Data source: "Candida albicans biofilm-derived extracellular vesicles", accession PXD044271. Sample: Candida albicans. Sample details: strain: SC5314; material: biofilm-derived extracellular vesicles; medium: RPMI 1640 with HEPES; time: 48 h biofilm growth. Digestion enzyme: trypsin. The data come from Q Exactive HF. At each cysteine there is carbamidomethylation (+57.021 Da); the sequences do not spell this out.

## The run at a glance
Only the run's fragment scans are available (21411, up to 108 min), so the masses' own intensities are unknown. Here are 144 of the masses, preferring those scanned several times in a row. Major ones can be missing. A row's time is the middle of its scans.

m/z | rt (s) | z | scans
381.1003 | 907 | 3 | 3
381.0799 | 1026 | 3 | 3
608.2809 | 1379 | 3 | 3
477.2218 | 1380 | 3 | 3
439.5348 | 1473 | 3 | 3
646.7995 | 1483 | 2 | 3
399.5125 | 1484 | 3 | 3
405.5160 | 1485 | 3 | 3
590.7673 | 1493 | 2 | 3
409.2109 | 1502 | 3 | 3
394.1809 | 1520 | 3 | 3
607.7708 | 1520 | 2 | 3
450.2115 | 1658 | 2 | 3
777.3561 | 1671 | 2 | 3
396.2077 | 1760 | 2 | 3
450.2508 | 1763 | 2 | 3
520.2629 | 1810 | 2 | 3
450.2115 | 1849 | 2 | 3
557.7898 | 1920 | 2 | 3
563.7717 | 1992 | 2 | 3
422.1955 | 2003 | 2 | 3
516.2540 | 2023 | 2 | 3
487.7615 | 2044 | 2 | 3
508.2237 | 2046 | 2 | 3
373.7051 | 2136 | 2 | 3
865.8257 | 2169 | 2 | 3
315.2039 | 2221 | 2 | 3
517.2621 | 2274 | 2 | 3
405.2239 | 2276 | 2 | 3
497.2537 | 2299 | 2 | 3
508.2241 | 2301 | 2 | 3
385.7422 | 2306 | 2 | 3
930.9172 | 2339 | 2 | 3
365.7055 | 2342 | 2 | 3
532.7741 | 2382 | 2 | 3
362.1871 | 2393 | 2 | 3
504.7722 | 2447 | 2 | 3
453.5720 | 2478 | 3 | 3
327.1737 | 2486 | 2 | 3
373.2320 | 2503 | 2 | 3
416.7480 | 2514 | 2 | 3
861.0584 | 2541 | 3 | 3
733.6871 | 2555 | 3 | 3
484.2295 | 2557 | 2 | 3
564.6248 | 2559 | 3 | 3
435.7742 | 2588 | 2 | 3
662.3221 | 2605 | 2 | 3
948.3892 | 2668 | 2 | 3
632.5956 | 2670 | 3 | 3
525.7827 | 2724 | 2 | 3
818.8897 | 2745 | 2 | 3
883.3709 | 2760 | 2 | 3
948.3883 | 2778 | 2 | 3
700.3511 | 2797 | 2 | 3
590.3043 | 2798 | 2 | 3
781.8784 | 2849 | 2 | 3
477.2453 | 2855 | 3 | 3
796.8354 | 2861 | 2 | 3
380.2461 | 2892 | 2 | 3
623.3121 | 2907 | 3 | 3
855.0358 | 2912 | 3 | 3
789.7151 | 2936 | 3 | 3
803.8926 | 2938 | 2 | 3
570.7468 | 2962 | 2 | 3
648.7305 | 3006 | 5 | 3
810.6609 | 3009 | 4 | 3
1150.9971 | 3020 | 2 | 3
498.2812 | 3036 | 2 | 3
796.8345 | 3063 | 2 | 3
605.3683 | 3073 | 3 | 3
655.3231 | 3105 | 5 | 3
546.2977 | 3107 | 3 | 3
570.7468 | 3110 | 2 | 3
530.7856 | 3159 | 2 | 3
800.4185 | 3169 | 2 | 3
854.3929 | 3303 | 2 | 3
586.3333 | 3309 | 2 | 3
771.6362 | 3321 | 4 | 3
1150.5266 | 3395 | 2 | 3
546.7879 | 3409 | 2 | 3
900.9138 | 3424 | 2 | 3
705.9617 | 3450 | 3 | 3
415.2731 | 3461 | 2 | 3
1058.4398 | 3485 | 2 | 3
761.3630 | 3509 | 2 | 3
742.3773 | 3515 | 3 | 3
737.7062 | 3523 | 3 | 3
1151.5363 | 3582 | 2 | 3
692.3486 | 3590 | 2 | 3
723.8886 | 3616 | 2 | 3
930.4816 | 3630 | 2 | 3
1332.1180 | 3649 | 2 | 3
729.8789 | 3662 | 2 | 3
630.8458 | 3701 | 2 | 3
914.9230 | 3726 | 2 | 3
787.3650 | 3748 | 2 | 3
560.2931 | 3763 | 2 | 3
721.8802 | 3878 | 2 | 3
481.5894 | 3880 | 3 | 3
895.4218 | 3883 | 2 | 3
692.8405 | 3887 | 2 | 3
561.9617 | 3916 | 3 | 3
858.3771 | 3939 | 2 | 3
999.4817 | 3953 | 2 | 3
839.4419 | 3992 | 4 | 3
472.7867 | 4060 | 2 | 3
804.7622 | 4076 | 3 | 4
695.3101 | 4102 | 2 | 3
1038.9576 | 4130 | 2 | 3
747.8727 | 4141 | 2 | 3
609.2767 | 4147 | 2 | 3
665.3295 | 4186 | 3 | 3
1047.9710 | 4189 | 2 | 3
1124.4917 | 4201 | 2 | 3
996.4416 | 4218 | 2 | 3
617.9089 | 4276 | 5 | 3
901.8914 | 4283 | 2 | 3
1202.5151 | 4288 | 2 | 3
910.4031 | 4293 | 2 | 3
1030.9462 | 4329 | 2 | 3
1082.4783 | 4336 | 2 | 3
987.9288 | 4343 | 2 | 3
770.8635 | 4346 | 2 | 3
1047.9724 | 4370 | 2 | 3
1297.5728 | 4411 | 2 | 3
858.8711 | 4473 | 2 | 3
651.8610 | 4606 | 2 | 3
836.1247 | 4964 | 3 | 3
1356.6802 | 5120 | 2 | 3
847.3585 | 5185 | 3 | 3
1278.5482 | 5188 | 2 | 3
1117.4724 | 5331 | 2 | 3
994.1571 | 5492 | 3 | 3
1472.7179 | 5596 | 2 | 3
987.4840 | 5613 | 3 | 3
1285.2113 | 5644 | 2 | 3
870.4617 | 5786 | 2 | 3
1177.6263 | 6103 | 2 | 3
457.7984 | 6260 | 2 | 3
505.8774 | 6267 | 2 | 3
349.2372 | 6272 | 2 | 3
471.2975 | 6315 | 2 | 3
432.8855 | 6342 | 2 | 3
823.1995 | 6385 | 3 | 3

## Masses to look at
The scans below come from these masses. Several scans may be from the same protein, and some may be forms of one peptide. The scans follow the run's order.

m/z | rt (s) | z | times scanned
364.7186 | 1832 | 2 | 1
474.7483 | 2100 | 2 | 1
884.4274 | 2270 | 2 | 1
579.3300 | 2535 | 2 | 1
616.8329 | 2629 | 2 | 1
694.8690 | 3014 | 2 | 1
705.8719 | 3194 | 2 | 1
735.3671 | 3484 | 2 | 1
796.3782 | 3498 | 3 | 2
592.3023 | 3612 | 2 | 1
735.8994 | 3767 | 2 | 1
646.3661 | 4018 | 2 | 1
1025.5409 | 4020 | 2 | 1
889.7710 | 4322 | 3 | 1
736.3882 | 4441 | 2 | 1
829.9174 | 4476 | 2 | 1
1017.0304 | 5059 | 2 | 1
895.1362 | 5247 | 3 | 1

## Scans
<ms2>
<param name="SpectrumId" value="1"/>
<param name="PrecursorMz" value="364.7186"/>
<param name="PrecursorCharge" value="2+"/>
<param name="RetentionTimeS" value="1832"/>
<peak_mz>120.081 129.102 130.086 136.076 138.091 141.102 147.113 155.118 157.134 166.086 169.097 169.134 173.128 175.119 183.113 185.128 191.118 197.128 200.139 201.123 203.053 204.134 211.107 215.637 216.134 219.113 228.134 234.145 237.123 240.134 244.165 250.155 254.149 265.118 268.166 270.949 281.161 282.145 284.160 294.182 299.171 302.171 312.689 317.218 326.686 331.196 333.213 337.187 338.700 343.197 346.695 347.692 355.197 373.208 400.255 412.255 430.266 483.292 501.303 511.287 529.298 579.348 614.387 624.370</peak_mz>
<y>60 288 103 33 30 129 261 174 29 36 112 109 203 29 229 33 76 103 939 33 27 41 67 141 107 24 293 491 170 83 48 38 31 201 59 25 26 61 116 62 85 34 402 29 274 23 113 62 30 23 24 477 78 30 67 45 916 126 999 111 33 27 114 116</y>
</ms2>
Top candidate: NLAPVSK
Assignment confidence: highly likely
Source protein: Superoxide dismutase (SOD3, A0A1D8PQH5)
Marked peaks: y1-18 = 129.102 | y1-17 = 130.086 | internal AP-28 = 141.102 | y1 = 147.113 | internal LA-28 = 157.134 | internal AP = 169.097 | internal PV-28 = 169.134 | internal LA = 185.128 | internal PV = 197.128 | a2 = 200.139 | b2-17 = 211.107 | y4^2+ = 215.637 | y2-18 = 216.134 | b2 = 228.134 | y2 = 234.145 | internal APV = 268.166 | b3-18 = 281.161 | b3-17 = 282.145 | internal PVS = 284.160 | b3 = 299.171 | y3 = 333.213 | internal APVS = 355.197 | y4-18 = 412.255 | y4 = 430.266 | y5-18 = 483.292 | y5 = 501.303 | y6 = 614.387

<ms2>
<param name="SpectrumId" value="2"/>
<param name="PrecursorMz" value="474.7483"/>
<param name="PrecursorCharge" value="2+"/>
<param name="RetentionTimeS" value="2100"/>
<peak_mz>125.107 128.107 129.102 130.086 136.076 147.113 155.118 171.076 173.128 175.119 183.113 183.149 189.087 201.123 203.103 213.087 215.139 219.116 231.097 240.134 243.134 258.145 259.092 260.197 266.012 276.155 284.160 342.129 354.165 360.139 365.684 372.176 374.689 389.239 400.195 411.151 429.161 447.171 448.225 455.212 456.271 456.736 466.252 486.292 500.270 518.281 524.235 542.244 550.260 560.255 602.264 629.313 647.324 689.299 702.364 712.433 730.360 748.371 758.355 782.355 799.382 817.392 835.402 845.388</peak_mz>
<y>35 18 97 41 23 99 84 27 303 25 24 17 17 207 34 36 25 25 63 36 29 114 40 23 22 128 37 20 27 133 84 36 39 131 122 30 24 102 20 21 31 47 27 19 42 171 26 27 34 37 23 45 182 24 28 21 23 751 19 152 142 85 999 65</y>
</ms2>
Top candidate: LSTEEIEK
Assignment confidence: almost certain
Source protein: Hsp70 chaperone Ssb (SSB1, Q5A397)
Marked peaks: y1-18 = 129.102 | y1-17 = 130.086 | y1 = 147.113 | internal ST-18 = 171.076 | a2 = 173.128 | b2-18 = 183.113 | internal ST = 189.087 | b2 = 201.123 | internal TE-28 = 203.103 | internal TE-18 = 213.087 | internal EI-28 = 215.139 | internal TE = 231.097 | internal EI = 243.134 | y2-18 = 258.145 | internal EE = 259.092 | y2 = 276.155 | b3-18 = 284.160 | internal TEE-18 = 342.129 | internal EEI-18 = 354.165 | internal TEE = 360.139 | y6-18^2+ = 365.684 | internal EEI = 372.176 | y6^2+ = 374.689 | y3 = 389.239 | internal STEE = 447.171 | y4-18 = 500.270 | y4 = 518.281 | b5-18 = 542.244 | b5 = 560.255 | y5-18 = 629.313 | y5 = 647.324 | y6-18 = 730.360 | y6 = 748.371 | y7-18 = 817.392 | y7 = 835.402

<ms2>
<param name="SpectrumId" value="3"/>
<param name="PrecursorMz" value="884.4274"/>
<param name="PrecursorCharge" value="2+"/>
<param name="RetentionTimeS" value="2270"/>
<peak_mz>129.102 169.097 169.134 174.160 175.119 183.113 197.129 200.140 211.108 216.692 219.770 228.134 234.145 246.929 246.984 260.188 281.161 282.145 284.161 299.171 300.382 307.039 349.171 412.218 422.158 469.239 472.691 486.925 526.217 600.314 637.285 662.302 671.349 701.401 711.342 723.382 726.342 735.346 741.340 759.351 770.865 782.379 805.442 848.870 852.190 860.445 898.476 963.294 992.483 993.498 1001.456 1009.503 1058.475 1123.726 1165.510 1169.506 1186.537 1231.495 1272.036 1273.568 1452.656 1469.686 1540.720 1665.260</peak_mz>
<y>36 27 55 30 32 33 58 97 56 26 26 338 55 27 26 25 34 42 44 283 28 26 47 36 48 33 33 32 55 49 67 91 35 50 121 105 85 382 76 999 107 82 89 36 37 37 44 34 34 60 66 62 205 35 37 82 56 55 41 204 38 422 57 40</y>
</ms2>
Top candidate: NLAPVSQGGGQPPSEDSK
Assignment confidence: almost certain
Source protein: a variant or close relative of Superoxide dismutase (SOD3, A0A1D8PQH5)
Marked peaks: y1-18 = 129.102 | internal AP = 169.097 | internal PV-28 = 169.134 | internal PV = 197.129 | a2 = 200.140 | b2-17 = 211.108 | b2 = 228.134 | y2 = 234.145 | b3-18 = 281.161 | b3-17 = 282.145 | internal PVS = 284.161 | b3 = 299.171 | y3 = 349.171 | internal PVSQ = 412.218 | internal PVSQG = 469.239 | internal PPSED = 526.217 | y13^2+ = 637.285 | y6 = 662.302 | y15-18^2+ = 726.342 | y15^2+ = 735.346 | y7-18 = 741.340 | y7 = 759.351 | y16^2+ = 770.865 | b11-17 = 992.483 | y10 = 1001.456 | b11 = 1009.503 | y11 = 1058.475 | y12-17 = 1169.506 | y12 = 1186.537 | y13 = 1273.568 | y15-17 = 1452.656 | y15 = 1469.686 | y16 = 1540.720

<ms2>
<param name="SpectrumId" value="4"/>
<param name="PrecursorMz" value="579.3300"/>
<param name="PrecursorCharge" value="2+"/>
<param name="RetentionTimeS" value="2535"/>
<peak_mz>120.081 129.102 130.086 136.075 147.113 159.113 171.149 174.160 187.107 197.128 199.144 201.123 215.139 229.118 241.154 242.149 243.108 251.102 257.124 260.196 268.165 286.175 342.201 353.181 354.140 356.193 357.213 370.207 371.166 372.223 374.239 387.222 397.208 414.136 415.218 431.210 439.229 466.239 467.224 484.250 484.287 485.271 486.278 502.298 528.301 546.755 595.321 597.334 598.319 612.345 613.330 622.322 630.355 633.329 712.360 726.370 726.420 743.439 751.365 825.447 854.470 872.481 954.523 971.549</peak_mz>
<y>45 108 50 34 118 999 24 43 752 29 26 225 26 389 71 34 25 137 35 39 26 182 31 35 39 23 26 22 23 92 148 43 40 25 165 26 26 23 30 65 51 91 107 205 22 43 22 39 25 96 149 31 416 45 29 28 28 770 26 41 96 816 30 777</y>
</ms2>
Top candidate: SVVEIQQNIK
Assignment confidence: almost certain
Source protein: Superoxide dismutase (SOD3, A0A1D8PQH5)
Marked peaks: y1-18 = 129.102 | y1-17 = 130.086 | y1 = 147.113 | a2 = 159.113 | internal VV-28 = 171.149 | b2 = 187.107 | internal VV = 199.144 | internal VE-28 = 201.123 | internal VE = 229.118 | internal IQ = 242.149 | internal QN = 243.108 | internal QQ = 257.124 | y2 = 260.196 | b3-18 = 268.165 | b3 = 286.175 | internal VEI = 342.201 | internal QNI = 356.193 | y3-17 = 357.213 | internal IQQ = 370.207 | internal QQN = 371.166 | y6^2+ = 372.223 | y3 = 374.239 | a4 = 387.222 | b4-18 = 397.208 | b4 = 415.218 | internal IQQN = 484.250 | y4-18 = 484.287 | y4-17 = 485.271 | y8^2+ = 486.278 | y4 = 502.298 | b5 = 528.301 | y5-17 = 613.330 | y5 = 630.355 | y6-17 = 726.420 | y6 = 743.439 | y7-18 = 854.470 | y7 = 872.481 | y8-17 = 954.523 | y8 = 971.549

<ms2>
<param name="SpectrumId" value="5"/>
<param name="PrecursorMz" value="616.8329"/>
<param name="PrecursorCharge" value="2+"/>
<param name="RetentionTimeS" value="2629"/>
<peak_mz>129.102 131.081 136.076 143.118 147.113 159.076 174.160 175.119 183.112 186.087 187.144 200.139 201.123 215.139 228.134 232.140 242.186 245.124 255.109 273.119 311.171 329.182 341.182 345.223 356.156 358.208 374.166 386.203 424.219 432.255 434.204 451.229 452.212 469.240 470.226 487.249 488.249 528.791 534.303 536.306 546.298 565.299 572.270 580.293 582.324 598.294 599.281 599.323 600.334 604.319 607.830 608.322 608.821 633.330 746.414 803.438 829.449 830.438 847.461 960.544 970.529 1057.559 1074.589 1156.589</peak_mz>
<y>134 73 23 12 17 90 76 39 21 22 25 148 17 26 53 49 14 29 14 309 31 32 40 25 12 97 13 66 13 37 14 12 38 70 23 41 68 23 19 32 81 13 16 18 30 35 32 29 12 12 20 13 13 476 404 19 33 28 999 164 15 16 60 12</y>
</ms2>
Top candidate: SANITISNSIGR
Assignment confidence: almost certain
Source protein: Hsp70 chaperone Ssb (SSB1, Q5A397)
Marked peaks: a2 = 131.081 | b2 = 159.076 | y1 = 175.119 | internal IS-18 = 183.112 | internal AN = 186.087 | internal IT-28 = 187.144 | internal NI-28 = 200.139 | internal IS = 201.123 | internal IT = 215.139 | internal NI = 228.134 | y2 = 232.140 | a3 = 245.124 | b3-18 = 255.109 | b3 = 273.119 | internal NIT-18 = 311.171 | internal NIT = 329.182 | y3 = 345.223 | a4 = 358.208 | b4 = 386.203 | y4 = 432.255 | b5-18 = 469.240 | b5-17 = 470.226 | b5 = 487.249 | y10-18^2+ = 528.791 | y5 = 546.298 | b6-18 = 582.324 | b6 = 600.334 | p-18^2+ = 607.830 | p-17^2+ = 608.322 | p-17^2+ isotope = 608.821 | y6 = 633.330 | y7 = 746.414 | y8-18 = 829.449 | y8-17 = 830.438 | y8 = 847.461 | y9 = 960.544 | y10-17 = 1057.559 | y10 = 1074.589

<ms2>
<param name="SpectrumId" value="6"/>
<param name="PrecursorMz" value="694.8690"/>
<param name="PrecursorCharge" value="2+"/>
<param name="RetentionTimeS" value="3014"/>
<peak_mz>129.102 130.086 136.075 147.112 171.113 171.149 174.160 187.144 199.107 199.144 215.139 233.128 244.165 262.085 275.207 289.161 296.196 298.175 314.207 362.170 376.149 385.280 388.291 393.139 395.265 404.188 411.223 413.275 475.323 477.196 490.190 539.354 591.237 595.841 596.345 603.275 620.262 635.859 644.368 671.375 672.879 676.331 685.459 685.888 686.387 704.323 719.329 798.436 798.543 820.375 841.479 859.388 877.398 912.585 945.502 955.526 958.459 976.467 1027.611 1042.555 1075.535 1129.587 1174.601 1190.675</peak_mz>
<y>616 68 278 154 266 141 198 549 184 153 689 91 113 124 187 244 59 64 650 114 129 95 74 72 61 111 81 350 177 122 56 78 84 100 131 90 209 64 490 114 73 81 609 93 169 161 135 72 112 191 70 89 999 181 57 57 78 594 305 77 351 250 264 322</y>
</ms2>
Top candidate: TIVVVGTVTDDNR
Assignment confidence: highly likely
Source protein: Large ribosomal subunit protein eL18 (RPL18, A0A1D8PK43)
Marked peaks: internal VV-28 = 171.149 | a2 = 187.144 | internal VV = 199.144 | b2 = 215.139 | y2 = 289.161 | b3-18 = 296.196 | b3 = 314.207 | a4 = 385.280 | b4-18 = 395.265 | y3 = 404.188 | b4 = 413.275 | y5 = 620.262 | y6 = 719.329 | y7 = 820.375 | y8-18 = 859.388 | y8 = 877.398 | y9-18 = 958.459 | y9 = 976.467 | y10 = 1075.535 | y11 = 1174.601
Likely also present: TPYDNLPISLKK [z=2] - y1 = 147.112 | b2 = 199.107 | y2 = 275.207 | b3 = 362.170 | y3 = 388.291 | y4 = 475.323 | b4 = 477.196 | b5 = 591.237 | y6 = 685.459 | b6 = 704.323 | y7 = 798.543 | y8 = 912.585 | y9 = 1027.611 | y10 = 1190.675

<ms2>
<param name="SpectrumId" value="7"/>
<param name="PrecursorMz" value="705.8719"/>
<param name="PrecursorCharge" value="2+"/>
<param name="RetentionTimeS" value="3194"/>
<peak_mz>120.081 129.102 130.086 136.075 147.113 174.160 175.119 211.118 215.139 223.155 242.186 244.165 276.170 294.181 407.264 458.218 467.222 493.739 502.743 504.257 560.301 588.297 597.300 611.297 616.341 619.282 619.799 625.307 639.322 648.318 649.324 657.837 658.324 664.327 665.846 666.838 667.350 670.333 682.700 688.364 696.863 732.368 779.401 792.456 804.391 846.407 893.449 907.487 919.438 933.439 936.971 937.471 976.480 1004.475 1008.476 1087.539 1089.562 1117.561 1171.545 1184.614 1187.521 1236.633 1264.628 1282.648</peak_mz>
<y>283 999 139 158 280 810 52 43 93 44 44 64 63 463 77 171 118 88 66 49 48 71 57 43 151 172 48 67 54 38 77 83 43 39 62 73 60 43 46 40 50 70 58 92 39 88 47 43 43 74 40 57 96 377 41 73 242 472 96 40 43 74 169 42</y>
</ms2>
Top candidate: ARFEDINSALFK
Assignment confidence: almost certain
Source protein: Hsp70 chaperone Ssb (SSB1, Q5A397)
Marked peaks: F immonium = 120.081 | y1-18 = 129.102 | y1-17 = 130.086 | y1 = 147.113 | b2-17 = 211.118 | y2-18 = 276.170 | y2 = 294.181 | y3 = 407.264 | b8-18^2+ = 458.218 | b8^2+ = 467.222 | b9-18^2+ = 493.739 | b9^2+ = 502.743 | b4 = 504.257 | b5 = 619.282 | p-18^2+ = 696.863 | b6 = 732.368 | y7 = 792.456 | b7 = 846.407 | y8 = 907.487 | b8 = 933.439 | a9 = 976.480 | b9 = 1004.475 | a10 = 1089.562 | b10 = 1117.561 | a11 = 1236.633 | b11 = 1264.628

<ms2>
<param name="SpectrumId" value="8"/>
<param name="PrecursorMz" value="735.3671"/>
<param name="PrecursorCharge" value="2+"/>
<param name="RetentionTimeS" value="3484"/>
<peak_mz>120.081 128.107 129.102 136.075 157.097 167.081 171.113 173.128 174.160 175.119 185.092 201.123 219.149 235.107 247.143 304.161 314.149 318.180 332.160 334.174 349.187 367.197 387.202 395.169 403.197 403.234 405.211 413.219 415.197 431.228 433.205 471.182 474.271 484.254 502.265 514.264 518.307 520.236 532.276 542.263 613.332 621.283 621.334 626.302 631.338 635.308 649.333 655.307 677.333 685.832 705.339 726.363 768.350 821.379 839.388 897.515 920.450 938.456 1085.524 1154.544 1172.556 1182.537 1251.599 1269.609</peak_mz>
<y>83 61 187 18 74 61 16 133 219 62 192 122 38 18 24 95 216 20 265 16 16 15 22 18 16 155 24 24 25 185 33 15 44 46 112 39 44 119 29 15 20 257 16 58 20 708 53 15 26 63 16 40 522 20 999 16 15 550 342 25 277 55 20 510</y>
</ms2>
Top candidate: VTPSFVAFTSEER
Assignment confidence: almost certain
Source protein: Hsp70 chaperone Ssb (SSB1, Q5A397)
Marked peaks: F immonium = 120.081 | internal PS-28 = 157.097 | internal PS-18 = 167.081 | internal VA = 171.113 | a2 = 173.128 | y1 = 175.119 | internal PS = 185.092 | b2 = 201.123 | internal FV-28 = 219.149 | internal SF = 235.107 | internal FV = 247.143 | y2 = 304.161 | internal PSF-18 = 314.149 | internal FVA = 318.180 | internal PSF = 332.160 | internal SFV = 334.174 | b4-18 = 367.197 | internal SFVA = 405.211 | y3-18 = 415.197 | internal PSFV = 431.228 | y3 = 433.205 | internal PSFVA = 502.265 | b5-18 = 514.264 | y4 = 520.236 | b5 = 532.276 | b6-18 = 613.332 | y5 = 621.283 | y11-18^2+ = 626.302 | b6 = 631.338 | y11^2+ = 635.308 | internal PSFVAF = 649.333 | y12^2+ = 685.832 | p-18^2+ = 726.363 | y6 = 768.350 | y7-18 = 821.379 | y7 = 839.388 | y8-18 = 920.450 | y8 = 938.456 | y9 = 1085.524 | y10-18 = 1154.544 | y10 = 1172.556 | y11-18 = 1251.599 | y11 = 1269.609

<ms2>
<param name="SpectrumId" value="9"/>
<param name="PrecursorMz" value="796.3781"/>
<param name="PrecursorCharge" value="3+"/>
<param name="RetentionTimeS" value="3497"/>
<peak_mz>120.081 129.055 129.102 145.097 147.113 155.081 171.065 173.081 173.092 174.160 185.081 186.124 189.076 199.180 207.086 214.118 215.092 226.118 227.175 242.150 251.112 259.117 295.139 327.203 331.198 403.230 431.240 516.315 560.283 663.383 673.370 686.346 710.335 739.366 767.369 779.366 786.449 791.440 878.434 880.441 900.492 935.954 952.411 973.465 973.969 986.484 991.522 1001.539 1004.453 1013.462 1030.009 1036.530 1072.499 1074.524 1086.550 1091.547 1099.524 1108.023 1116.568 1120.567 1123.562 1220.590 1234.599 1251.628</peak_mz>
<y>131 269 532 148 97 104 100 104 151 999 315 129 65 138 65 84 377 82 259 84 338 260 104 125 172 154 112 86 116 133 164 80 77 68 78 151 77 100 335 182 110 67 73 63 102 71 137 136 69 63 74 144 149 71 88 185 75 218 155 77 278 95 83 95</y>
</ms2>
Top candidate: ATAGDTHLGGQDFDTNLLEHFK
Assignment confidence: almost certain
Source protein: Hsp70 chaperone Ssb (SSB1, Q5A397)
Marked peaks: F immonium = 120.081 | y1-18 = 129.102 | a2 = 145.097 | y1 = 147.113 | b2-18 = 155.081 | b2 = 173.092 | b3-18 = 226.118 | y3 = 431.240 | y4 = 560.283 | y5 = 673.370 | b8 = 767.369 | y6 = 786.449 | y7 = 900.492 | y16^2+ = 935.954 | y17^2+ = 986.484 | y8 = 1001.539 | y19^2+ = 1072.499 | y20^2+ = 1108.023 | y9 = 1116.568
Likely also present: LLIQSGVYDQVVEK [z=2] - b2 = 227.175 | y7 = 880.441 | y9 = 1036.530 | y10 = 1123.562 | y11 = 1251.628

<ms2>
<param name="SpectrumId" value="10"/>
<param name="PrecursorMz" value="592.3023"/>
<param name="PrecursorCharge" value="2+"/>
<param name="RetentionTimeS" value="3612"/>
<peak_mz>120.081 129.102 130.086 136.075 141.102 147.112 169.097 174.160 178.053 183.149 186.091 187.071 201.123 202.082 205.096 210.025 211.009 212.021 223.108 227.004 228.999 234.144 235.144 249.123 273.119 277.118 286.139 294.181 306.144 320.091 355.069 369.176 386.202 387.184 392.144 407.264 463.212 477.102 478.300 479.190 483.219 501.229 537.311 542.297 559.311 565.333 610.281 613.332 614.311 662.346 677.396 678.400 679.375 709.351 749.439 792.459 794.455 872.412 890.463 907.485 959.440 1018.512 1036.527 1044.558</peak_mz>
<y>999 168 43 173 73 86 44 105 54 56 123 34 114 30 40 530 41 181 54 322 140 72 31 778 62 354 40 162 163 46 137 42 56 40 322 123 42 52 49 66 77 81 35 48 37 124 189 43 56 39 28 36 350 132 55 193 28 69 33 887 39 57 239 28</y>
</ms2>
Relative to scan 7, this peptide measures about 227.14 Da lighter. The peaks in common include scan 7's y1, y2, y3, y7 and y8. Moved by the same mass: that scan's b4 to 277.118 (b2 here), b5 to 392.144 (b3 here).
Top candidate: FEDINSALFK
Assignment confidence: almost certain
Source protein: Hsp70 chaperone Ssb (SSB1, Q5A397)
Marked peaks: F immonium = 120.081 | y1-18 = 129.102 | y1-17 = 130.086 | y1 = 147.112 | internal NS = 202.082 | a2 = 249.123 | internal NSA = 273.119 | b2 = 277.118 | y2 = 294.181 | internal INSA = 386.202 | b3 = 392.144 | y3 = 407.264 | y4 = 478.300 | y5 = 565.333 | y6-17 = 662.346 | y6 = 679.375 | y7 = 792.459 | b8-18 = 872.412 | y8-17 = 890.463 | y8 = 907.485 | y9-18 = 1018.512 | y9 = 1036.527

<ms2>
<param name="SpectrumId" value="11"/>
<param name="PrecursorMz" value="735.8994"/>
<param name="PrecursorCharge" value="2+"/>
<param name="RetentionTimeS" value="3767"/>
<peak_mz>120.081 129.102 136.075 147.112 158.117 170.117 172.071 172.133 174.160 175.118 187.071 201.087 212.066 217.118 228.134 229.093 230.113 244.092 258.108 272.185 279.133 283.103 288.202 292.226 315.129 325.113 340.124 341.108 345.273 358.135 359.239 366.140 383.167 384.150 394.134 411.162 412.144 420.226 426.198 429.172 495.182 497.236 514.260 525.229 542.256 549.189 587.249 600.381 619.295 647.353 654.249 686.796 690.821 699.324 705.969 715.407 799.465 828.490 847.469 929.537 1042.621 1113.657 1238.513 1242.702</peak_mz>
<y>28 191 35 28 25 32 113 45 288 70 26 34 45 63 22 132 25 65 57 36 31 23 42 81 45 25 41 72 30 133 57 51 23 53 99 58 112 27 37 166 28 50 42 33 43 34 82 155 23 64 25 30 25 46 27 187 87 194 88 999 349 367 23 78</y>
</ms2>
Top candidate: NGGEAITLDQLALR
Assignment confidence: almost certain
Source protein: Large ribosomal subunit protein eL18 (RPL18, A0A1D8PK43)
Marked peaks: b2 = 172.071 | y1 = 175.118 | internal GE = 187.071 | internal EA = 201.087 | b3-17 = 212.066 | b3 = 229.093 | internal DQ = 244.092 | internal GEA = 258.108 | y2 = 288.202 | internal GGEA = 315.129 | b4-18 = 340.124 | b4-17 = 341.108 | b4 = 358.135 | y3 = 359.239 | b5-18 = 411.162 | b5-17 = 412.144 | b5 = 429.172 | a6 = 514.260 | b6-17 = 525.229 | b6 = 542.256 | y5 = 600.381 | y6 = 715.407 | y7 = 828.490 | y8 = 929.537 | y9 = 1042.621 | y10 = 1113.657 | y11 = 1242.702

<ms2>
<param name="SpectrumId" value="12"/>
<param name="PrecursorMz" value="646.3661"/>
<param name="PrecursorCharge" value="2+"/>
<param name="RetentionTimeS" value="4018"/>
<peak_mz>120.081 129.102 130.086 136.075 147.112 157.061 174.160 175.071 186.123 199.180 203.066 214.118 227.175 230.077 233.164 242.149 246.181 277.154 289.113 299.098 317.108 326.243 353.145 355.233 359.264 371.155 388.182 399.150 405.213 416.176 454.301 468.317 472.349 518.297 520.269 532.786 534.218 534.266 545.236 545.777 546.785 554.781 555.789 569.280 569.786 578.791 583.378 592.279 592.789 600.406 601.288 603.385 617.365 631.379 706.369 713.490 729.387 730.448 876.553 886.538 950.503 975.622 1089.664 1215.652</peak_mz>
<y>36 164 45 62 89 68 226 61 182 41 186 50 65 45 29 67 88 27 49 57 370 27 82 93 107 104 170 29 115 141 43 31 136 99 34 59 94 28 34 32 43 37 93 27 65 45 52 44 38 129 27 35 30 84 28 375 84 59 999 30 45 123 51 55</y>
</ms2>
Top candidate: SDNVYLQLLVK
Assignment confidence: almost certain
Source protein: Large ribosomal subunit protein eL18 (RPL18, A0A1D8PK43)
Marked peaks: y1-18 = 129.102 | y1-17 = 130.086 | Y immonium = 136.075 | y1 = 147.112 | a2 = 175.071 | internal NV-28 = 186.123 | internal LL-28 = 199.180 | b2 = 203.066 | internal NV = 214.118 | internal LL = 227.175 | internal DN = 230.077 | internal LQ = 242.149 | y2 = 246.181 | internal YL = 277.154 | a3 = 289.113 | b3-18 = 299.098 | b3 = 317.108 | internal LLV = 326.243 | internal LQL = 355.233 | y3 = 359.264 | a4 = 388.182 | b4-17 = 399.150 | internal YLQ = 405.213 | b4 = 416.176 | internal QLLV = 454.301 | internal LQLL = 468.317 | y4 = 472.349 | internal YLQL = 518.297 | y5-17 = 583.378 | y5 = 600.406 | y6 = 713.490 | y7 = 876.553 | y8 = 975.622 | y9 = 1089.664

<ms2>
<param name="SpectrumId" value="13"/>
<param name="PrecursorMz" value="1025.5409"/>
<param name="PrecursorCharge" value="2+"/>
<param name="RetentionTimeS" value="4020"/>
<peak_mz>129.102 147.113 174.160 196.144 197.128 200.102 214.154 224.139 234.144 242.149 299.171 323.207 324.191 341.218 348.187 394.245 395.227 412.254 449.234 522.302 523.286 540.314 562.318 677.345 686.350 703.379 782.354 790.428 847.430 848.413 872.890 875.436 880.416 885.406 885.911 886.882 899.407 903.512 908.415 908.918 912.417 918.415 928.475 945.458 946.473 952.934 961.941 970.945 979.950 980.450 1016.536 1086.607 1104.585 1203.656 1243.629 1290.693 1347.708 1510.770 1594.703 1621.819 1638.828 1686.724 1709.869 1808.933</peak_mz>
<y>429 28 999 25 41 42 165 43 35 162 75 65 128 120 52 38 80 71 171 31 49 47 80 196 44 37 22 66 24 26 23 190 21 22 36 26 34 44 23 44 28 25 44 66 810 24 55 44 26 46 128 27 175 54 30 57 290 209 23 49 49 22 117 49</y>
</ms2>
Top candidate: QIVAQYGSVSNLIDITNSK
Assignment confidence: almost certain
Source protein: Superoxide dismutase (SOD3, A0A1D8PQH5)
Marked peaks: y1-18 = 129.102 | y1 = 147.113 | internal AQ = 200.102 | a2 = 214.154 | b2-18 = 224.139 | y2 = 234.144 | b2 = 242.149 | internal VAQ = 299.171 | b3-18 = 323.207 | b3-17 = 324.191 | b3 = 341.218 | y3 = 348.187 | b4-18 = 394.245 | b4-17 = 395.227 | b4 = 412.254 | y4 = 449.234 | b5-18 = 522.302 | b5-17 = 523.286 | b5 = 540.314 | y5 = 562.318 | y6 = 677.345 | b6-17 = 686.350 | b6 = 703.379 | y7 = 790.428 | b8 = 847.430 | y8 = 903.512 | p-18^2+ = 1016.536 | y10 = 1104.585 | y11 = 1203.656 | b12-17 = 1243.629 | y12 = 1290.693 | y13 = 1347.708 | y14 = 1510.770 | y15 = 1638.828 | y16 = 1709.869 | y17 = 1808.933

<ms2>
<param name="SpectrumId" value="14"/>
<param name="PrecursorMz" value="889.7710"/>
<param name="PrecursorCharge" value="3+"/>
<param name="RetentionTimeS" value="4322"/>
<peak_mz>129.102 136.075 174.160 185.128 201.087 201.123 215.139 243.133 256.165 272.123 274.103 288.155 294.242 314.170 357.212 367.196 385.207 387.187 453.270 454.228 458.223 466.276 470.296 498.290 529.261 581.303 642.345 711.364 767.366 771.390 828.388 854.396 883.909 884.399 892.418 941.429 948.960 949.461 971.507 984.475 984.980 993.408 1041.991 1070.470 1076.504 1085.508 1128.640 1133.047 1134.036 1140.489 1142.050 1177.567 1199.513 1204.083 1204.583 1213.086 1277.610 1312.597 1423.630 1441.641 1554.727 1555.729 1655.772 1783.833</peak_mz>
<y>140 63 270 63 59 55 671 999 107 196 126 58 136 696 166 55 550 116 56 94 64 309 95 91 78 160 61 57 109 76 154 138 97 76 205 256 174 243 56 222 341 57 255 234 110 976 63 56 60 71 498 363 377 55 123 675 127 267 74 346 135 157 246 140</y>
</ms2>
Top candidate: IEAALSDALQTLEIEESSADDYRK
Assignment confidence: almost certain
Source protein: Hsp70 chaperone Ssb (SSB1, Q5A397)
Marked peaks: y1-18 = 129.102 | Y immonium = 136.075 | internal AL = 185.128 | internal EA = 201.087 | internal LS = 201.123 | a2 = 215.139 | b2 = 243.133 | internal AAL = 256.165 | internal EAA = 272.123 | internal SDA = 274.103 | b3 = 314.170 | a4 = 357.212 | b4-18 = 367.196 | b4 = 385.207 | internal ALSD = 387.187 | y3 = 466.276 | a5 = 470.296 | b5 = 498.290 | y4 = 581.303 | y6 = 767.366 | b8 = 771.390 | y14^2+ = 828.388 | y7 = 854.396 | y15-17^2+ = 883.909 | y15^2+ = 892.418 | y8 = 941.429 | y16^2+ = 948.960 | y16^2+ isotope = 949.461 | y17^2+ = 984.475 | y17^2+ isotope = 984.980 | y18^2+ = 1041.991 | y9 = 1070.470 | y19-18^2+ = 1076.504 | y19^2+ = 1085.508 | y20-18^2+ = 1133.047 | y20^2+ = 1142.050 | y21^2+ = 1177.567 | y10 = 1199.513 | y22-18^2+ = 1204.083 | y22-17^2+ = 1204.583 | y22^2+ = 1213.086 | y23^2+ = 1277.610 | y11 = 1312.597 | y12-18 = 1423.630 | y12 = 1441.641 | y13 = 1554.727 | y13 isotope = 1555.729 | y14 = 1655.772 | y15 = 1783.833

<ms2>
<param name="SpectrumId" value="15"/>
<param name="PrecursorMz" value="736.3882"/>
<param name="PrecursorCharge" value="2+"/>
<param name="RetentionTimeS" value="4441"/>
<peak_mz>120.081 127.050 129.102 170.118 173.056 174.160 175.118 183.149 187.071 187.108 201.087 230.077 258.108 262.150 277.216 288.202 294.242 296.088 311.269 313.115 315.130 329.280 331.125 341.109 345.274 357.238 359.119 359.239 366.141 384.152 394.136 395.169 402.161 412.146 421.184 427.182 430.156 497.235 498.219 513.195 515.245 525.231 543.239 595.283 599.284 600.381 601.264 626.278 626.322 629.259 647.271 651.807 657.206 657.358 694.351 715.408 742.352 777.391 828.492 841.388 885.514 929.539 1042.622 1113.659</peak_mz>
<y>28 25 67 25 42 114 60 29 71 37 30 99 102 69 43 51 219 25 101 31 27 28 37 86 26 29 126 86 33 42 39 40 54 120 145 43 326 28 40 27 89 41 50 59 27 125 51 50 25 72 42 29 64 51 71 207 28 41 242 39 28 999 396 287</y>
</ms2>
Relative to scan 11, the neutral mass is about 0.98 Da heavier. Recurring here: scan 11's y2, y3, y5, y6, y7, y8, y9 and y10. Moved by the same mass: scan 11's b3 to 230.077, b4 to 359.119, b5 to 430.156, b6 to 543.239.
Top candidate: N[Deamidated]GGEAITLDQLALR
Assignment confidence: almost certain
Source protein: Large ribosomal subunit protein eL18 (RPL18, A0A1D8PK43)
Marked peaks: b2 = 173.056 | y1 = 175.118 | internal GE = 187.071 | internal EA = 201.087 | b3 = 230.077 | internal GEA = 258.108 | y2 = 288.202 | internal GGEA = 315.130 | a4 = 331.125 | b4-18 = 341.109 | b4 = 359.119 | y3 = 359.239 | a5 = 402.161 | b5-18 = 412.146 | b5 = 430.156 | a6 = 515.245 | b6-18 = 525.231 | b6 = 543.239 | y5 = 600.381 | b7-18 = 626.278 | y6 = 715.408 | y7 = 828.492 | y8 = 929.539 | y9 = 1042.622 | y10 = 1113.659

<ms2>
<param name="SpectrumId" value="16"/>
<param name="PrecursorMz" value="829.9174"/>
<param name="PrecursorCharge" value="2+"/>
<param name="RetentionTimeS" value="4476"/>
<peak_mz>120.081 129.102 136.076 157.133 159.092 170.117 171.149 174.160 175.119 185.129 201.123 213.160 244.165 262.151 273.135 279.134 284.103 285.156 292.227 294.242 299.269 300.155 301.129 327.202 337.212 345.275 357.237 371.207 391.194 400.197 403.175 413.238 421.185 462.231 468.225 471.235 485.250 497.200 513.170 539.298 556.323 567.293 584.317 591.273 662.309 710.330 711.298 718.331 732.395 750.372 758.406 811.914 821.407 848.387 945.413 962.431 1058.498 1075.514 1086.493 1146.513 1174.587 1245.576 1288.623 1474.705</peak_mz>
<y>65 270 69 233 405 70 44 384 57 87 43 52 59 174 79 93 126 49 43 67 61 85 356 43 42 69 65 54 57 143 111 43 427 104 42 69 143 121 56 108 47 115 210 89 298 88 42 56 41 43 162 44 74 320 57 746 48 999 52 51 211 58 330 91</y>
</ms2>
Top candidate: AIWNVINWAEAESR
Assignment confidence: almost certain
Source protein: Superoxide dismutase (SOD3, A0A1D8PQH5)
Marked peaks: a2 = 157.133 | W immonium = 159.092 | y1 = 175.119 | b2 = 185.129 | internal VI = 213.160 | y2 = 262.151 | internal WN-28 = 273.135 | internal WN = 301.129 | internal NVI = 327.202 | b3 = 371.207 | y3 = 391.194 | internal WNV = 400.197 | y4 = 462.231 | b4-17 = 468.225 | b4 = 485.250 | a5 = 556.323 | b5-17 = 567.293 | b5 = 584.317 | y5 = 591.273 | y6 = 662.309 | p-17^2+ = 821.407 | y7 = 848.387 | y8-17 = 945.413 | y8 = 962.431 | y9-17 = 1058.498 | y9 = 1075.514 | y10 = 1174.587 | y11 = 1288.623 | y12 = 1474.705

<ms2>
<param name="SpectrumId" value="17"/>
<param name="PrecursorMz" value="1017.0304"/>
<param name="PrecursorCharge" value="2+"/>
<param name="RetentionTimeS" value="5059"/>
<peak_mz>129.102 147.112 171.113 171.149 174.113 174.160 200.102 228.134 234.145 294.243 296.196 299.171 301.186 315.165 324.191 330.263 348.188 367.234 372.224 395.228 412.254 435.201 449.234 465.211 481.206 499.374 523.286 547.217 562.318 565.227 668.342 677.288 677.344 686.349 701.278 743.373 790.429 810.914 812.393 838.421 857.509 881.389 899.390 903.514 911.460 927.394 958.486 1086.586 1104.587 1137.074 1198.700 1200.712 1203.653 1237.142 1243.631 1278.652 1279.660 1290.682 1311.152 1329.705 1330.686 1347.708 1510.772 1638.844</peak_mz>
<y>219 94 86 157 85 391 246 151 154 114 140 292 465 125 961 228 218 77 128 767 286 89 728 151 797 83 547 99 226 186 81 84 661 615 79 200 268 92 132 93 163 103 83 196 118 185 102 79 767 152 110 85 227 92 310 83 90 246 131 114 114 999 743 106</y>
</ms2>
Against scan 13, this peptide measures about 17.02 Da lighter. The peaks in common include that scan's y6, y7, y8, y10, y11, y12, y13 and y14. Shifted by that mass: scan 13's b3 to 324.191, b4 to 395.228, b5 to 523.286, b6 to 686.349.
Top candidate: [Gln->pyro-Glu]-QIVAQYGSVSNLIDITNSK
Assignment confidence: almost certain
Source protein: Superoxide dismutase (SOD3, A0A1D8PQH5)
Marked peaks: y1-18 = 129.102 | y1 = 147.112 | internal VA = 171.113 | internal AQ = 200.102 | internal NL = 228.134 | y2 = 234.145 | a3 = 296.196 | internal VAQ = 299.171 | internal SNL = 315.165 | b3 = 324.191 | y3 = 348.188 | a4 = 367.234 | b4 = 395.228 | internal IVAQ = 412.254 | y4 = 449.234 | b5 = 523.286 | y5 = 562.318 | b6-18 = 668.342 | y6 = 677.344 | b6 = 686.349 | b7 = 743.373 | y7 = 790.429 | y15-18^2+ = 810.914 | b8-18 = 812.393 | y8 = 903.514 | b9-18 = 911.460 | y10-18 = 1086.586 | y10 = 1104.587 | y11 = 1203.653 | b12 = 1243.631 | y12 = 1290.682 | y13-18 = 1329.705 | y13-17 = 1330.686 | y13 = 1347.708 | y14 = 1510.772

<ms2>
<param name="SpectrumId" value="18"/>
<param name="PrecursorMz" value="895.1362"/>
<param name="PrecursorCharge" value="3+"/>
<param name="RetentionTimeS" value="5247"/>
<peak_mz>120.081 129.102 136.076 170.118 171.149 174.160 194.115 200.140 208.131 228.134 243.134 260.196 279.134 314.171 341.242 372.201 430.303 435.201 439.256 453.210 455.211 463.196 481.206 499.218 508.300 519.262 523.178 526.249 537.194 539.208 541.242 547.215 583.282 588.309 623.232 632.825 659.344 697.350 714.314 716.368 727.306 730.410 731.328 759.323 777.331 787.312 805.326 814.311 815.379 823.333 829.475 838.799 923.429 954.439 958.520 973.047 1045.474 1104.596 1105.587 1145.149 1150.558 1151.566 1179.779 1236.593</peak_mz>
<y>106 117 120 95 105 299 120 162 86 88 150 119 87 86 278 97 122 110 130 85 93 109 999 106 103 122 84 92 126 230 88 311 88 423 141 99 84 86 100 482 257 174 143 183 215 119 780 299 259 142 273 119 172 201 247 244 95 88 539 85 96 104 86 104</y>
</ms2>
Top candidate: NIPPM[Oxidation]QAGEPVLEAIFEVDANGILK selected as M+2
Assignment confidence: highly likely
Source protein: Hsp70 chaperone Ssb (SSB1, Q5A397)
Marked peaks: F immonium = 120.081 | y1-18 = 129.102 | a2 = 200.140 | b2 = 228.134 | y2 = 260.196 | y4 = 430.303 | y7 = 730.410 | y8 = 829.475 | b9 = 954.439 | y9 = 958.520 | y10 = 1105.587 | b11 = 1150.558 | b11 isotope = 1151.566

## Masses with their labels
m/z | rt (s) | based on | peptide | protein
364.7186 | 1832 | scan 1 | NLAPVSK | SOD3
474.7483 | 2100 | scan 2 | LSTEEIEK | SSB1
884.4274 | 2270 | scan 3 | NLAPVSQGGGQPPSEDSK | a variant or close relative of SOD3
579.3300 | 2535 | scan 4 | SVVEIQQNIK | SOD3
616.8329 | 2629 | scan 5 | SANITISNSIGR | SSB1
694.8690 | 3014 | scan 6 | TIVVVGTVTDDNR | RPL18
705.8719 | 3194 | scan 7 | ARFEDINSALFK | SSB1
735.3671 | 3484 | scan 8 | VTPSFVAFTSEER | SSB1
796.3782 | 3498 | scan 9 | ATAGDTHLGGQDFDTNLLEHFK | SSB1
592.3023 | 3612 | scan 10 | FEDINSALFK | SSB1
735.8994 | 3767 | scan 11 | NGGEAITLDQLALR | RPL18
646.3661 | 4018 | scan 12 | SDNVYLQLLVK | RPL18
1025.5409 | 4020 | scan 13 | QIVAQYGSVSNLIDITNSK | SOD3
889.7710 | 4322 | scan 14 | IEAALSDALQTLEIEESSADDYRK | SSB1
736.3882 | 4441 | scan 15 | N[Deamidated]GGEAITLDQLALR | RPL18
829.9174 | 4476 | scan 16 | AIWNVINWAEAESR | SOD3
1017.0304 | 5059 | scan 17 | [Gln->pyro-Glu]-QIVAQYGSVSNLIDITNSK | SOD3
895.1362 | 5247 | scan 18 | NIPPM[Oxidation]QAGEPVLEAIFEVDANGILK selected as M+2 | SSB1

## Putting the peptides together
- Scans 1, 3, 4, 13, 16 and 17: 5 peptides of Superoxide dismutase (SOD3, A0A1D8PQH5) or of its close relatives.
- Scans 2, 5, 7, 8, 9, 10, 14 and 18: 8 peptides of Hsp70 chaperone Ssb (SSB1, Q5A397). These scans cover residues 39-51, 224-245, 303-314, 467-491, 502-521 and 574-597 of its 613 residues.
- Scans 6, 11, 12 and 15: 3 peptides of Large ribosomal subunit protein eL18 (RPL18, A0A1D8PK43). These scans cover residues 21-31, 80-92 and 117-130 of its 186 residues.